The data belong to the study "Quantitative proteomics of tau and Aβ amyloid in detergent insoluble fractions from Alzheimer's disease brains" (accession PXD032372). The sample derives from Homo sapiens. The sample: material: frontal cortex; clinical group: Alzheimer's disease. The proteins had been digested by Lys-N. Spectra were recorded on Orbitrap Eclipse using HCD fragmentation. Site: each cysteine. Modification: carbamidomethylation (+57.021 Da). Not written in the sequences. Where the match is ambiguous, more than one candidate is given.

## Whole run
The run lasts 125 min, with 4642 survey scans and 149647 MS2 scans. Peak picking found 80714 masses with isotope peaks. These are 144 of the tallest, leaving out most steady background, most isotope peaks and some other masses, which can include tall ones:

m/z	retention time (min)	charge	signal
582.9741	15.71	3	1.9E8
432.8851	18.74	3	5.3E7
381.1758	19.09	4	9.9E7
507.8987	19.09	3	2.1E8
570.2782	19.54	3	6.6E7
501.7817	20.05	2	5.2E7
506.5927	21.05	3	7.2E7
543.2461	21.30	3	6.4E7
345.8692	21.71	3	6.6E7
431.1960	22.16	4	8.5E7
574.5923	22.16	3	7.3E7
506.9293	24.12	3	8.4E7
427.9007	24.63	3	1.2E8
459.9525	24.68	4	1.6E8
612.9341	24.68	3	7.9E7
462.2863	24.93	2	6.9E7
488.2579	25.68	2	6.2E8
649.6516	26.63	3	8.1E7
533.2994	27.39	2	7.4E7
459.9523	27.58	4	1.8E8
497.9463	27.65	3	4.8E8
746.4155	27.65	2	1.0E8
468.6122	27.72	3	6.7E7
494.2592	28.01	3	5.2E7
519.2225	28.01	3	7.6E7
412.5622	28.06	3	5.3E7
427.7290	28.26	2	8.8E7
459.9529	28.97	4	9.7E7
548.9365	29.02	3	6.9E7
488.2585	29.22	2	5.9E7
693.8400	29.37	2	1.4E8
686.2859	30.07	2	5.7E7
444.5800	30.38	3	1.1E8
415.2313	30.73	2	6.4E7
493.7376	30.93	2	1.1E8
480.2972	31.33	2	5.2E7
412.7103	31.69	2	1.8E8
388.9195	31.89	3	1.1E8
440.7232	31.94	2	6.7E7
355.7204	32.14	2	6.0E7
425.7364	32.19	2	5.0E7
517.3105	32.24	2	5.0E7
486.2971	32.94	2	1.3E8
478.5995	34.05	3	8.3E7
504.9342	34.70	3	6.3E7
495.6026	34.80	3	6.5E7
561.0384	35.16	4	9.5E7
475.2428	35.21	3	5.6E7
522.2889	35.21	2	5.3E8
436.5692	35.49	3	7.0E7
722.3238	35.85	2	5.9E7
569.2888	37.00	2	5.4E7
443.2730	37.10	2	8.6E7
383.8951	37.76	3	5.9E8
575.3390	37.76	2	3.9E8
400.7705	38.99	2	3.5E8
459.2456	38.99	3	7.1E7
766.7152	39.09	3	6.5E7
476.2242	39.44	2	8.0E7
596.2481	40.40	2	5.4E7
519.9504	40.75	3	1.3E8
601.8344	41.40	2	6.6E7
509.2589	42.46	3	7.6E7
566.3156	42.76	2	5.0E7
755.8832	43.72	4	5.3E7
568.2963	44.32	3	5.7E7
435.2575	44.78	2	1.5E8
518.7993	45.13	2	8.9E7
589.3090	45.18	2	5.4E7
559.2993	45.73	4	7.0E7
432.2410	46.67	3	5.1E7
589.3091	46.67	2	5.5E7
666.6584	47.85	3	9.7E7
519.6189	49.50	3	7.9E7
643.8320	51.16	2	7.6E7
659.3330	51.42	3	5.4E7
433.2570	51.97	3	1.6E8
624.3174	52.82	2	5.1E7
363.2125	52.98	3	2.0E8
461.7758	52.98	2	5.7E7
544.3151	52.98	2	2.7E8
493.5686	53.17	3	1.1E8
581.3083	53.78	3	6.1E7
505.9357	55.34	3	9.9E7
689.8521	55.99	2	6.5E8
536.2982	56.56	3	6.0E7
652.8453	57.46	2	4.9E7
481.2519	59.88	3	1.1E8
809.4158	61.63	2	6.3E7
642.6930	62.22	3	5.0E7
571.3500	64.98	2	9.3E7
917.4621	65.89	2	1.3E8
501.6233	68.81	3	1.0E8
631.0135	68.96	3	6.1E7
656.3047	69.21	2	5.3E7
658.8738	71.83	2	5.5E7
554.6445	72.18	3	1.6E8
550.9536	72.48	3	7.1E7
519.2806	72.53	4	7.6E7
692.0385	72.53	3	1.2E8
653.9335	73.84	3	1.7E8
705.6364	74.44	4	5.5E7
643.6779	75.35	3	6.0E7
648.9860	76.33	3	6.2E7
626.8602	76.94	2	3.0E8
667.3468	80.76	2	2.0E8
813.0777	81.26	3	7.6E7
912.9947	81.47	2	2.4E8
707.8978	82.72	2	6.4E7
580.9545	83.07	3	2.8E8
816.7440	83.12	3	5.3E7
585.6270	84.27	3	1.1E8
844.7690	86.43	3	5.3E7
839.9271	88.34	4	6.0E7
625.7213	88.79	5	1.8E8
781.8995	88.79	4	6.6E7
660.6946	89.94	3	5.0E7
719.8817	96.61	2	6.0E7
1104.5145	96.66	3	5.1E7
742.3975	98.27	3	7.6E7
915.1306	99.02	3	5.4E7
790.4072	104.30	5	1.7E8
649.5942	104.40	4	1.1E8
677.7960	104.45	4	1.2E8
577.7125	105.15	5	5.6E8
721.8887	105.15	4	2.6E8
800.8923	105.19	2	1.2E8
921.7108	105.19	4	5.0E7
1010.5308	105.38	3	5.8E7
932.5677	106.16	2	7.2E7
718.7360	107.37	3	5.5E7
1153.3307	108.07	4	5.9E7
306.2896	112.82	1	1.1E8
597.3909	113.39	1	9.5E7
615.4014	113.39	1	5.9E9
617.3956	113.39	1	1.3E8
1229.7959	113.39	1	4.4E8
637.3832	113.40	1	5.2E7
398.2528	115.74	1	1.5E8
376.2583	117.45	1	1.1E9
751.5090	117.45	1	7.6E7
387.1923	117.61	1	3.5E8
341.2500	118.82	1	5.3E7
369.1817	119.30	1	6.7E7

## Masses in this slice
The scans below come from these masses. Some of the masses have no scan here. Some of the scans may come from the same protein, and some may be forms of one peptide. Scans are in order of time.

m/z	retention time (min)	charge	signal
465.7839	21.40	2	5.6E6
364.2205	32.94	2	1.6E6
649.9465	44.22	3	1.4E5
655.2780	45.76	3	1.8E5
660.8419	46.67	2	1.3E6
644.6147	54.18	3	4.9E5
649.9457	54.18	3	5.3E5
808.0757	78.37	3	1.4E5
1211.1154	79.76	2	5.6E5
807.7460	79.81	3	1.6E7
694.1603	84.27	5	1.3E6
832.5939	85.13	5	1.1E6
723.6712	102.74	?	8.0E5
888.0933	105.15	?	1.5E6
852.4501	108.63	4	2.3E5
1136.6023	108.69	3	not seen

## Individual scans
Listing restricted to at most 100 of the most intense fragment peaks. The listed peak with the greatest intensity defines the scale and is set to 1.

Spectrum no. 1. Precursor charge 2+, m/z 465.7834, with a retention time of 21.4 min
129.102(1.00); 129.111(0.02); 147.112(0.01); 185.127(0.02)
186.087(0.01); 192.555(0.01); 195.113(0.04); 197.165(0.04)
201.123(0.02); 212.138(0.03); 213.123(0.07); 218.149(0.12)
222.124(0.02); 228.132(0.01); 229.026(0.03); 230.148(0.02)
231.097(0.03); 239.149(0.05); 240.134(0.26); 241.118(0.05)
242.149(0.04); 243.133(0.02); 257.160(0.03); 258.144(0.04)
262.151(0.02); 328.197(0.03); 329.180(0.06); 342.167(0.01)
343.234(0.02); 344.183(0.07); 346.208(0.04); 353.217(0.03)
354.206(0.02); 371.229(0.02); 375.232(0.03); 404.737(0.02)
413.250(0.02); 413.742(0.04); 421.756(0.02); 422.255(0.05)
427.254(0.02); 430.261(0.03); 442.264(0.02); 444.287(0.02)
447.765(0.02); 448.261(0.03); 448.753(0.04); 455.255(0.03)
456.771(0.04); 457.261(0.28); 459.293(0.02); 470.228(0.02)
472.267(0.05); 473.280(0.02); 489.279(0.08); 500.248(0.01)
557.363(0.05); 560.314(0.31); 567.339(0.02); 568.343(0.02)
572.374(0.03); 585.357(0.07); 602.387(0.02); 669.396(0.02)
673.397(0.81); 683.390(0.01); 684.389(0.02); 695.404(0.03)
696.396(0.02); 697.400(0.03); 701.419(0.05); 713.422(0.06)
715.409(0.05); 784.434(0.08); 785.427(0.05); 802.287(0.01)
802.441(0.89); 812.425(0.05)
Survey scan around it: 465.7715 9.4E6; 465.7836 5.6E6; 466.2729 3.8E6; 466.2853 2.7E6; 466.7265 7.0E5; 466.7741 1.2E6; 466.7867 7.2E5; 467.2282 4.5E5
ID: unidentified

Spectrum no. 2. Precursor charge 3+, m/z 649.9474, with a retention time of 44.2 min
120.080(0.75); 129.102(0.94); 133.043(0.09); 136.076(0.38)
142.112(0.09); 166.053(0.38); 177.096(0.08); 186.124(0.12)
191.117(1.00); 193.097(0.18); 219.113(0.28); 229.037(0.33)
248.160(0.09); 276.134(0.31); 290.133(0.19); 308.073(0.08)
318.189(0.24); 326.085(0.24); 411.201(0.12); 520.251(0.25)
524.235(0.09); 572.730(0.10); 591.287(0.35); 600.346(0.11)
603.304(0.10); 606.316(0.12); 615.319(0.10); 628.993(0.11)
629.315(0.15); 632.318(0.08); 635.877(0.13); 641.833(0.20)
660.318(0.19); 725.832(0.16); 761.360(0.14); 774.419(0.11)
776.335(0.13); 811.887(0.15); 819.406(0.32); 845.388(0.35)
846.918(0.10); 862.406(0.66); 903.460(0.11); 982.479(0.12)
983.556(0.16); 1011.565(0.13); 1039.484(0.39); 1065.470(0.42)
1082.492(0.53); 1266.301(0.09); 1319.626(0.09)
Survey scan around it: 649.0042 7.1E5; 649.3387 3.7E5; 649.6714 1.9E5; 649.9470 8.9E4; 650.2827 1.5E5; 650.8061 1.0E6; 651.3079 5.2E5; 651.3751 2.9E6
ID: KLAEQAERYDDMATCM(ox) (good)
Fragment annotation:
* 166.053 = y1 +M(ox)
* 326.085 = y2 +C
* 1319.626 = b11
* 660.318 = b11²⁺
* 725.832 = b12²⁺ +M
* 761.360 = b13²⁺ +A
* 811.887 = b14²⁺ +T
* 308.073 = y2-H2O
* 133.043 = immonium C(cam)
* 136.076 = immonium Y

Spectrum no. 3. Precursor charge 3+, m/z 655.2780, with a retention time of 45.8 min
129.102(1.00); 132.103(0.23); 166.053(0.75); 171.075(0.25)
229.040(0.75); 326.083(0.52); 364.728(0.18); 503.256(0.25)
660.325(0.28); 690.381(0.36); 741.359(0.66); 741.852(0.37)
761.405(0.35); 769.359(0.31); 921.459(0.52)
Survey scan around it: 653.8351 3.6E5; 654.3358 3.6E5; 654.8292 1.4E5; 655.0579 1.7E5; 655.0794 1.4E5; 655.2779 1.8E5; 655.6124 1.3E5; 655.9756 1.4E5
Compared with scan 2, this peptide measures about 15.99 Da heavier. The peaks in common include scan 2's b11²⁺, y1 and y2. Shifted by that mass, divided by the ion's charge: that scan's b13²⁺ to 769.359.
ID: KLAEQAERYDDM(ox)ATCM(ox) (good)
Fragment annotation:
* 166.053 = y1 +M(ox)
* 326.083 = y2 +C
* 660.325 = b11²⁺
* 769.359 = b13²⁺ +M(ox)A

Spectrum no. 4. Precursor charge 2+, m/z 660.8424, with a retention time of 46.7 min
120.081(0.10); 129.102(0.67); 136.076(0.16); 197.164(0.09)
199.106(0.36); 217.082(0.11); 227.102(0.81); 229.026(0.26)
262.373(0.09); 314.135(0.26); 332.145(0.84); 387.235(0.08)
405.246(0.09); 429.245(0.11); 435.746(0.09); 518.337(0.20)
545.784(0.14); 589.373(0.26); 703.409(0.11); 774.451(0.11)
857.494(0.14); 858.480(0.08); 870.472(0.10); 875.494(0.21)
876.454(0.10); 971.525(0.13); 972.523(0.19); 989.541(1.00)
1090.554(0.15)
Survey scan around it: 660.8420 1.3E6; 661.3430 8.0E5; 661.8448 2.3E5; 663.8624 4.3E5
ID: KYLIANATNPES (firm)
Fragment annotation:
* 332.145 = y3 +PES
* 405.246 = b3 +KYL
* 518.337 = b4 +I
* 589.373 = b5 +A
* 703.409 = b6 +N
* 774.451 = b7 +A
* 875.494 = b8 +T
* 989.541 = b9 +N
* 217.082 = y2-H2O
* 314.135 = y3-H2O
* 387.235 = b3-H2O
* 857.494 = b8-H2O
* 858.480 = b8-NH3
* 429.245 = b8-H2O²⁺
* 971.525 = b9-H2O
* 972.523 = b9-NH3
* 199.106 = internal PE-CO
* 227.102 = internal PE
* 136.076 = immonium Y

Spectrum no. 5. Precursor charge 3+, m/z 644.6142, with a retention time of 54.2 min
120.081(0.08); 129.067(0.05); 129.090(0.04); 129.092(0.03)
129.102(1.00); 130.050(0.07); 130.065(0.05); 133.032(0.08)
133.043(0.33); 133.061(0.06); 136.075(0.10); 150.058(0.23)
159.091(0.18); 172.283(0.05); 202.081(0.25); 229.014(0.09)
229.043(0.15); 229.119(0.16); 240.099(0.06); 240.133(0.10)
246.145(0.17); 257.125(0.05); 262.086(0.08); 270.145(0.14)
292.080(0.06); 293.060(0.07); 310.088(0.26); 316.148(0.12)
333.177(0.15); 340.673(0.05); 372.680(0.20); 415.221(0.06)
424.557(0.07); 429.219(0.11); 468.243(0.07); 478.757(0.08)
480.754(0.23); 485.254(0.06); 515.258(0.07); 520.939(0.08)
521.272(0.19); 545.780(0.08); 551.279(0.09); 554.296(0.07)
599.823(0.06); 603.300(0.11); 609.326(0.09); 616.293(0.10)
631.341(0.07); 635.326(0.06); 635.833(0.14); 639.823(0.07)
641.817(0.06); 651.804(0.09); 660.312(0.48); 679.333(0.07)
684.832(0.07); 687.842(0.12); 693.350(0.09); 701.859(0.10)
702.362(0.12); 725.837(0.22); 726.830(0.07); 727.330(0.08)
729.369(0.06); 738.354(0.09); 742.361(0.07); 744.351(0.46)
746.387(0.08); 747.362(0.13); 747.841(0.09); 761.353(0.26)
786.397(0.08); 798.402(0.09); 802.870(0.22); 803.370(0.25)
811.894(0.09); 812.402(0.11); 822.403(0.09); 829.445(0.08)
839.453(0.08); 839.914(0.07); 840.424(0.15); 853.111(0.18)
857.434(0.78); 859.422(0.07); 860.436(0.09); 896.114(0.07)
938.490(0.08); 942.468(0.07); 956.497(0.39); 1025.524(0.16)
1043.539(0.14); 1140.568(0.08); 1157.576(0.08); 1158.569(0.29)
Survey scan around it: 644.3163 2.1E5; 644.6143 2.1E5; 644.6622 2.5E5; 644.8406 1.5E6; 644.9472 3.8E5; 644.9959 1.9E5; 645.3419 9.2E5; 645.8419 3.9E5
Compared with scan 2, the neutral mass is about 16.00 Da lighter. The peaks in common include that scan's b11²⁺, b12²⁺ and b13²⁺. Shifted by that mass: scan 2's y1 to 150.058, y2 to 310.088.
ID: KLAEQAERYDDMATCM (good)
Fragment annotation:
* 150.058 = y1 +M
* 310.088 = y2 +C
* 660.312 = b11²⁺
* 725.837 = b12²⁺ +M
* 761.353 = b13²⁺ +A
* 292.080 = y2-H2O
* 651.804 = b11-NH3²⁺
* 802.870 = b14-H2O²⁺
* 803.370 = b14-NH3²⁺
* 133.043 = immonium C(cam)
* 136.075 = immonium Y
Further peaks fit a co-eluting peptide: KQETEQLVSNL, charge 2, m/z 644.84; its peaks: y2 246.145, y3 333.177, b5 616.293, b6 744.351, b7 857.434, b9 1043.539, b10 1157.576

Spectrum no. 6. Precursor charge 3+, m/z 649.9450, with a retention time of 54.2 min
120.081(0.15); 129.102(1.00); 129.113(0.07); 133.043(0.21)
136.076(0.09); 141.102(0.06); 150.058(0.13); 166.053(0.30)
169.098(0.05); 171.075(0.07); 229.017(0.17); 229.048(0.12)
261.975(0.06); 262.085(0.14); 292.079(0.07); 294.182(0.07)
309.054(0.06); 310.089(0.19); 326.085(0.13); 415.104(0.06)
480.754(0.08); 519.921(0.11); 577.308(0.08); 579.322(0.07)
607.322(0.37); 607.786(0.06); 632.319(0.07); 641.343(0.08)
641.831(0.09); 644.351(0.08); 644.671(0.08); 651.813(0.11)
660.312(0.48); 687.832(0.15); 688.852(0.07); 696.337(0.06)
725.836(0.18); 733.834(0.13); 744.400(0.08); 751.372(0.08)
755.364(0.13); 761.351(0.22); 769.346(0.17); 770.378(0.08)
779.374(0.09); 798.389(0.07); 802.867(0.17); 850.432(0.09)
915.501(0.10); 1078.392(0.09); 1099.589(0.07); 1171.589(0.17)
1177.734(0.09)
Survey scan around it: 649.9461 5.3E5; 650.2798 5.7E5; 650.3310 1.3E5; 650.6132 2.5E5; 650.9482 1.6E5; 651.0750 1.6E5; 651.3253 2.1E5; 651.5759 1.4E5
Against scan 3, the neutral mass is about 16.00 Da lighter. The peaks in common include scan 3's b11²⁺ and b13²⁺. Moved by the same mass: scan 3's y1 to 150.058, y2 to 310.089.
ID: KLAEQAERYDDM(ox)ATCM (tentative) / KLAEQAERYDDMATCM(ox) (speculative)
The peaks do not settle the modification site.
Fragment annotation (top candidate):
* 150.058 = y1 +M
* 310.089 = y2 +C
* 660.312 = b11²⁺
* 733.834 = b12²⁺ +M(ox)
* 769.346 = b13²⁺ +A
* 292.079 = y2-H2O
* 129.113 = immonium R
* 133.043 = immonium C(cam)
* 136.076 = immonium Y

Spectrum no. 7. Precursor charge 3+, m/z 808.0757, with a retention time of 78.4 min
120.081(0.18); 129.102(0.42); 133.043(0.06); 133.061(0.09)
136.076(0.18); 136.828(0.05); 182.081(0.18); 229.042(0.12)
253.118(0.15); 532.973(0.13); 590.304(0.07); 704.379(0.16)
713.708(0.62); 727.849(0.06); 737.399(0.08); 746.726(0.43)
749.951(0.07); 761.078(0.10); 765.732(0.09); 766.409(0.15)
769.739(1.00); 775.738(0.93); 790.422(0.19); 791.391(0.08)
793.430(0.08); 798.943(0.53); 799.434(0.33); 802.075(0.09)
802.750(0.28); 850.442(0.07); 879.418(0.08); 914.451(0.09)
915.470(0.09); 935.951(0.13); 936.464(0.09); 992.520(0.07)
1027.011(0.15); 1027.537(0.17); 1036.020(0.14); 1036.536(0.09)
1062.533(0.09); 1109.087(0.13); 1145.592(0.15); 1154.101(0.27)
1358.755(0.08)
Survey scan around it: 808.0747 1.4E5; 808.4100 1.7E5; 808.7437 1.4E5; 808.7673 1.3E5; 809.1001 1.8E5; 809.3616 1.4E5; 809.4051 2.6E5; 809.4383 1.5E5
ID: KAVTEQGAELSN(deam)EERNLLSVAY (tentative) / KAVTEQGAELSNEERN(deam)LLSVAY (tentative)
The peaks do not settle the modification site.
Fragment annotation (top candidate):
* 182.081 = y1 +Y
* 253.118 = y2 +A
* 914.451 = b9
* 1027.537 = b10 +L
* 879.418 = b16²⁺
* 935.951 = b17²⁺ +L
* 992.520 = b18²⁺ +L
* 1036.020 = b19²⁺ +S
* 1027.011 = b19-H2O²⁺
* 802.075 = parent-H2O³⁺
* 136.076 = immonium Y

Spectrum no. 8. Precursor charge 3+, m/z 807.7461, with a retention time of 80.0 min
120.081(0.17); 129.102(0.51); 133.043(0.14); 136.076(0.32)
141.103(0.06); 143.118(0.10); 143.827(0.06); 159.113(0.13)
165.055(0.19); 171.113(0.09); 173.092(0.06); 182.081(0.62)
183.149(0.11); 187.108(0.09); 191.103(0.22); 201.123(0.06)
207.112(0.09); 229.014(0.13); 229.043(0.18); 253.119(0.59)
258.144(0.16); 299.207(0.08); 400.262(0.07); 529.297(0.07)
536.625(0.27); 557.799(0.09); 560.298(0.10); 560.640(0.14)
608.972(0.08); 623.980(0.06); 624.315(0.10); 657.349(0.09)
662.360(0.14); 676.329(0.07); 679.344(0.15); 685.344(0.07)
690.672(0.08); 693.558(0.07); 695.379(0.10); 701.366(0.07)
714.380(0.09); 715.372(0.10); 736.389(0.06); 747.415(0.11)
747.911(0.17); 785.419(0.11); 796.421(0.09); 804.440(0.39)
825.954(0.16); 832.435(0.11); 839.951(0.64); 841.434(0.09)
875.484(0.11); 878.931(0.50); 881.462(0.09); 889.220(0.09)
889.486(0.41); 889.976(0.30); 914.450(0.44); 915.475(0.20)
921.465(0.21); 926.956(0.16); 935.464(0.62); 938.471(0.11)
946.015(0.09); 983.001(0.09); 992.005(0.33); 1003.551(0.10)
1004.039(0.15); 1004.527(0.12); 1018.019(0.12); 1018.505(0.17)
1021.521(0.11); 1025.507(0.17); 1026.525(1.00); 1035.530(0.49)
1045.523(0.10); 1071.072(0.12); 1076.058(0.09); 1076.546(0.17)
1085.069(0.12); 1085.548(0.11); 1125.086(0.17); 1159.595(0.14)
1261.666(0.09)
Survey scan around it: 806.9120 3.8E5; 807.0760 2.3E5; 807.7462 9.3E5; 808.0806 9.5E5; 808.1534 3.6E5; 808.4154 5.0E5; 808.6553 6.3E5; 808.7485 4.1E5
ID: KAVTEQGAELSNEERNLLSVAY (firm)
Fragment annotation:
* 182.081 = y1 +Y
* 253.119 = y2 +A
* 299.207 = b3 +KAV
* 400.262 = b4 +T
* 529.297 = b5 +E
* 657.349 = b6 +Q
* 714.380 = b7 +G
* 785.419 = b8 +A
* 914.450 = b9 +E
* 557.799 = b11²⁺ +LS
* 679.344 = b13²⁺ +NE
* 878.931 = b16²⁺ +ERN
* 935.464 = b17²⁺ +L
* 992.005 = b18²⁺ +L
* 1035.530 = b19²⁺ +S
* 1085.069 = b20²⁺ +V
* 938.471 = y17-NH3²⁺
* 141.103 = b3-H2O²⁺
* 926.956 = b17-NH3²⁺
* 983.001 = b18-H2O²⁺
* 1026.525 = b19-H2O²⁺
* 1076.058 = b20-H2O²⁺
* 1076.546 = b20-NH3²⁺
* 143.118 = internal AV-CO
* 159.113 = internal SV-CO
* 171.113 = internal AV
* 187.108 = internal SV
* 201.123 = internal VT
* 258.144 = internal SVA
* 136.076 = immonium Y

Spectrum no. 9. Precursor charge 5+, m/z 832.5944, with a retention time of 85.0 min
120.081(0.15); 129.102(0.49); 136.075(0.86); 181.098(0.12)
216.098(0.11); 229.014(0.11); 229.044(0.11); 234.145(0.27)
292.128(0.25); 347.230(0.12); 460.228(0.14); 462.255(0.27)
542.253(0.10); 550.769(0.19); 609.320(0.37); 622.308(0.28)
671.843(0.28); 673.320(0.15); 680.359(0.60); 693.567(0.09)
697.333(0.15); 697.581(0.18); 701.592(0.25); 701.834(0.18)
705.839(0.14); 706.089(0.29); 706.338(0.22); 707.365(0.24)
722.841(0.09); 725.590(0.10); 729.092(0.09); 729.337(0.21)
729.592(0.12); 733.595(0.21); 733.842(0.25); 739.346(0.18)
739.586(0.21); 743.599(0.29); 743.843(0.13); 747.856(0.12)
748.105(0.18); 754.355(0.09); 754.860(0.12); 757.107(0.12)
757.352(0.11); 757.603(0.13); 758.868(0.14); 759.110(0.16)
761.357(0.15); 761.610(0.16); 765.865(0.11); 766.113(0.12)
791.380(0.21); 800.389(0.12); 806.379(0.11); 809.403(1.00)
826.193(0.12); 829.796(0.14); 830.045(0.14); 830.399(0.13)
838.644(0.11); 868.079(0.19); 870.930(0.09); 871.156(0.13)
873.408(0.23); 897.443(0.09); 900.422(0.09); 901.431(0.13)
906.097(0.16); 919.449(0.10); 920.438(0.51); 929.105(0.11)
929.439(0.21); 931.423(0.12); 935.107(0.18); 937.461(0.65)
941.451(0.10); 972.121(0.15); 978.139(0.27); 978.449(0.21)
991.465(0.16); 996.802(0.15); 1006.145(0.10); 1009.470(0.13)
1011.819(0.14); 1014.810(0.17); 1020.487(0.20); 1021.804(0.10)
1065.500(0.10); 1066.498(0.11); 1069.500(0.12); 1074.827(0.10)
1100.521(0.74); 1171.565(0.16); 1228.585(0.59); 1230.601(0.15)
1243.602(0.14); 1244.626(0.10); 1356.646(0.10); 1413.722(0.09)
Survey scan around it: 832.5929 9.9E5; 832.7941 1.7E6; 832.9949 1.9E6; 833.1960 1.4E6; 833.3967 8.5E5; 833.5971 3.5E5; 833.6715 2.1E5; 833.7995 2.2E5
ID: KGDYFRYLAEVACGDDRKQTIDNSQGAYQEAFDISK (good)
Fragment annotation:
* 234.145 = y2 +SK
* 347.230 = y3 +I
* 462.255 = y4 +D
* 609.320 = y5 +F
* 680.359 = y6 +A
* 809.403 = y7 +E
* 937.461 = y8 +Q
* 1100.521 = y9 +Y
* 550.769 = y9²⁺
* 1171.565 = y10 +A
* 1228.585 = y11 +G
* 1356.646 = y12 +Q
* 1243.602 = b10
* 622.308 = b10²⁺
* 671.843 = b11²⁺ +V
* 1413.722 = b12 +A
* 707.365 = b12²⁺
* 873.408 = b15²⁺ +CGD
* 868.079 = b22³⁺
* 906.097 = b23³⁺ +N
* 935.107 = b24³⁺ +S
* 996.802 = b26³⁺ +QG
* 1020.487 = b27³⁺ +A
* 1074.827 = b28³⁺ +Y
* 129.102 = y1-H2O
* 791.380 = y7-H2O
* 919.449 = y8-H2O
* 920.438 = y8-NH3
* 460.228 = y8-H2O²⁺
* 542.253 = y9-NH3²⁺
* 216.098 = internal SQ
* 292.128 = internal YQ
* 120.081 = immonium F
* 136.075 = immonium Y

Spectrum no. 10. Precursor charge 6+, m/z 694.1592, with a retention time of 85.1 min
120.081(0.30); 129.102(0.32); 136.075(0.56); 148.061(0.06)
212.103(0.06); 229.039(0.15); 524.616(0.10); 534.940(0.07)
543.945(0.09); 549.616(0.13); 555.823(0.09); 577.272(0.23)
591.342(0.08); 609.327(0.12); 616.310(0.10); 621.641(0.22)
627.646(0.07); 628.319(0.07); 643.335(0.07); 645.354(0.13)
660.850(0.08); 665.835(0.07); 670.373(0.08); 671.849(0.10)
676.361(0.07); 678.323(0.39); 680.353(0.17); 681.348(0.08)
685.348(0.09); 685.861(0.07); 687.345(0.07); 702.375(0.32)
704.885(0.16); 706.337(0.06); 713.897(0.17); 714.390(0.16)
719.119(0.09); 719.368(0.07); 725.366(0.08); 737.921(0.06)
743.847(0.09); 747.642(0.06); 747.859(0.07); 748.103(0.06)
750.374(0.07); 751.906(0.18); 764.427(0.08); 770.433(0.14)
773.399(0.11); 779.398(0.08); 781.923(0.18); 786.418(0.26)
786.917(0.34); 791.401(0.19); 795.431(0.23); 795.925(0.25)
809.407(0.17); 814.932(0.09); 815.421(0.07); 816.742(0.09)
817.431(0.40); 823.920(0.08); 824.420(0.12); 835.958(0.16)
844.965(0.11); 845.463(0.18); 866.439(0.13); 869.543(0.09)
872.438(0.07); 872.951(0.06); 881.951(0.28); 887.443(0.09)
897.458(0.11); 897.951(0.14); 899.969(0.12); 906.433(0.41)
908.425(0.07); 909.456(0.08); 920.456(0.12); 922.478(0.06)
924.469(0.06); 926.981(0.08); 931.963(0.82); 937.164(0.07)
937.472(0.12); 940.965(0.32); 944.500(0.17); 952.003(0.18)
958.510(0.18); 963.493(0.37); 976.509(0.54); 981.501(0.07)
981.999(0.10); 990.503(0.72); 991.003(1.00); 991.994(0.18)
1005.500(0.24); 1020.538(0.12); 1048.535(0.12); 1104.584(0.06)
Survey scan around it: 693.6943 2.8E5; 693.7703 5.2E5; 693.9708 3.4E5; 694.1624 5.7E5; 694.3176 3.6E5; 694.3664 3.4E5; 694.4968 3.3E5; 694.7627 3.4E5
ID: KGDYFRYLAEVACGDDRKQTIDN(deam)SQGAYQEAFDISK (speculative) / KGDYFRYLAEVACGDDRKQTIDNSQ(deam)GAYQEAFDISK (speculative) / KGDYFRYLAEVACGDDRKQ(deam)TIDNSQGAYQEAFDISK (speculative)
Fragment annotation (top candidate):
* 609.327 = y5
* 680.353 = y6 +A
* 809.407 = y7 +E
* 937.472 = y8 +Q
* 671.849 = b11²⁺
* 906.433 = b23³⁺
* 129.102 = y1-H2O
* 791.401 = y7-H2O
* 920.456 = y8-NH3
* 577.272 = y10-H2O²⁺
* 750.374 = b6-NH3
* 120.081 = immonium F
* 136.075 = immonium Y

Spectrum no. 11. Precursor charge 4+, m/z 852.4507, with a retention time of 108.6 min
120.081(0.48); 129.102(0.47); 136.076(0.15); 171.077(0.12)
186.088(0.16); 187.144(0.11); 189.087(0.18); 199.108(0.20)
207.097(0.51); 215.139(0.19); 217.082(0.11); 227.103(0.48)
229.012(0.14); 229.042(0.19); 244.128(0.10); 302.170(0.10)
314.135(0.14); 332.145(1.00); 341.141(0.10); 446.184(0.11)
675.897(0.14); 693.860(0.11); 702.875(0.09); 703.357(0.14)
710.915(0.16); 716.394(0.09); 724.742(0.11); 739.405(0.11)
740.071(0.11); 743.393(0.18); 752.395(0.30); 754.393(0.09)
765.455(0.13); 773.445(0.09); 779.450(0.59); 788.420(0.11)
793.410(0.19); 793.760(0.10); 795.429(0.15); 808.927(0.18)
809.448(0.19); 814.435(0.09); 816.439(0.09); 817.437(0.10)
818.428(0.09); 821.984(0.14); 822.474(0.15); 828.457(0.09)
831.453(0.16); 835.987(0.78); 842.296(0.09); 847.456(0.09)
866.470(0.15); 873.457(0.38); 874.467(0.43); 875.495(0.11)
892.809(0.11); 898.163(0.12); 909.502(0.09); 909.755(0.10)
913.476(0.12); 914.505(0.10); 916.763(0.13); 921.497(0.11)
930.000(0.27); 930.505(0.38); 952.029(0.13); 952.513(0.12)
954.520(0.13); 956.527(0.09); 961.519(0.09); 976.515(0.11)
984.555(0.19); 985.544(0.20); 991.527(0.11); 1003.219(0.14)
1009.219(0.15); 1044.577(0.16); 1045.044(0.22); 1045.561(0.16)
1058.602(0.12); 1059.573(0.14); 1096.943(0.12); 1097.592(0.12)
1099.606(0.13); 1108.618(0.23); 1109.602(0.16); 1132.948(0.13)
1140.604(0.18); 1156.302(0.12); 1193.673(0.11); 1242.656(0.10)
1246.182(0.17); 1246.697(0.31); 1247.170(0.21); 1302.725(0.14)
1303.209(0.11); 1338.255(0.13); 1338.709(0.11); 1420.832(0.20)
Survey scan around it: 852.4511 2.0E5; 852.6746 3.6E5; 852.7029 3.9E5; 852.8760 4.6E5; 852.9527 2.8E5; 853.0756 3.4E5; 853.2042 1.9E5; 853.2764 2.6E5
ID: KVESELRSICTTVLELLDKYLIANATNPES (good)
Fragment annotation:
* 332.145 = y3 +PES
* 446.184 = y4 +N
* 831.453 = y15²⁺
* 952.513 = y17²⁺ +LE
* 702.875 = b12²⁺
* 752.395 = b13²⁺ +V
* 808.927 = b14²⁺ +L
* 873.457 = b15²⁺ +E
* 930.000 = b16²⁺ +L
* 793.410 = b20³⁺
* 1246.182 = b21²⁺ +L
* 1302.725 = b22²⁺ +I
* 1338.255 = b23²⁺ +A
* 930.505 = b24³⁺ +N
* 217.082 = y2-H2O
* 314.135 = y3-H2O
* 693.860 = b12-H2O²⁺
* 743.393 = b13-H2O²⁺
* 921.497 = b16-NH3²⁺
* 1099.606 = b19-NH3²⁺
* 302.170 = internal TTV
* 136.076 = immonium Y

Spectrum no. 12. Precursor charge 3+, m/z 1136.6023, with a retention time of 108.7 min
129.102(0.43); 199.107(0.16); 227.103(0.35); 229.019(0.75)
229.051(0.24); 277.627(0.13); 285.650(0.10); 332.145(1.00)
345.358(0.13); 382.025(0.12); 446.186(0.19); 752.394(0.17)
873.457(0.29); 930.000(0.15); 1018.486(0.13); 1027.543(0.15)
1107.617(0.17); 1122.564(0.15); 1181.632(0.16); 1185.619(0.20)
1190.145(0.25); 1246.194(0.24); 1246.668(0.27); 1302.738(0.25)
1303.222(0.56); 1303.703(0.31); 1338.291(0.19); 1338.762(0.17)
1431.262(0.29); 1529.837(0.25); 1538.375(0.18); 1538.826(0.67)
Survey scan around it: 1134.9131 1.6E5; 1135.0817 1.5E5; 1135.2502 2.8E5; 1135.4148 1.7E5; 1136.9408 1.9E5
ID: KVESELRSICTTVLELLDKYLIANATNPES as its M+1 isotope (tentative) / KVESELRSICTTVLELLDKYLIAN(deam)ATNPES (speculative)
The 1 Da shift has two readings: isotope or deamidation.
Fragment annotation (top candidate):
* 332.145 = y3 +PES
* 446.186 = y4 +N
* 752.394 = b13²⁺
* 873.457 = b15²⁺ +LE
* 930.000 = b16²⁺ +L

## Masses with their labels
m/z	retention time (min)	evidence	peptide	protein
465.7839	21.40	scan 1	unknown	-
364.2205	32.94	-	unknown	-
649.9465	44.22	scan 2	KLAEQAERYDDMATCM(ox)	YWHAQ
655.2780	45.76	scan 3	KLAEQAERYDDM(ox)ATCM(ox)	YWHAQ
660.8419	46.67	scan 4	KYLIANATNPES	YWHAQ
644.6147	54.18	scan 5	KLAEQAERYDDMATCM	YWHAQ
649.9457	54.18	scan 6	KLAEQAERYDDM(ox)ATCM (site uncertain)	YWHAQ
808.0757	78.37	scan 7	KAVTEQGAELSN(deam)EERNLLSVAY (site uncertain)	YWHAQ
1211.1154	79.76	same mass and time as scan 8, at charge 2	KAVTEQGAELSNEERNLLSVAY	YWHAQ
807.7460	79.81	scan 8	KAVTEQGAELSNEERNLLSVAY	YWHAQ
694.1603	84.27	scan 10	KGDYFRYLAEVACGDDRKQTIDN(deam)SQGAYQEAFDISK (only a guess)	YWHAQ, if the peptide is right
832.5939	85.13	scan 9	KGDYFRYLAEVACGDDRKQTIDNSQGAYQEAFDISK	YWHAQ
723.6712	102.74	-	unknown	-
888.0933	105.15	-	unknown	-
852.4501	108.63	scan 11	KVESELRSICTTVLELLDKYLIANATNPES	YWHAQ
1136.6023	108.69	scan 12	KVESELRSICTTVLELLDKYLIANATNPES as its M+1 isotope (only a guess)	YWHAQ, if the peptide is right

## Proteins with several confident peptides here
- Scans 2, 3, 4, 5, 6, 7, 8, 9 and 11: 5 peptides of 14-3-3 protein theta (YWHAQ, P27348). These scans cover residues 11-48, 85-114 and 122-157 of its 245 residues. Scans 10 and 12 may belong here too.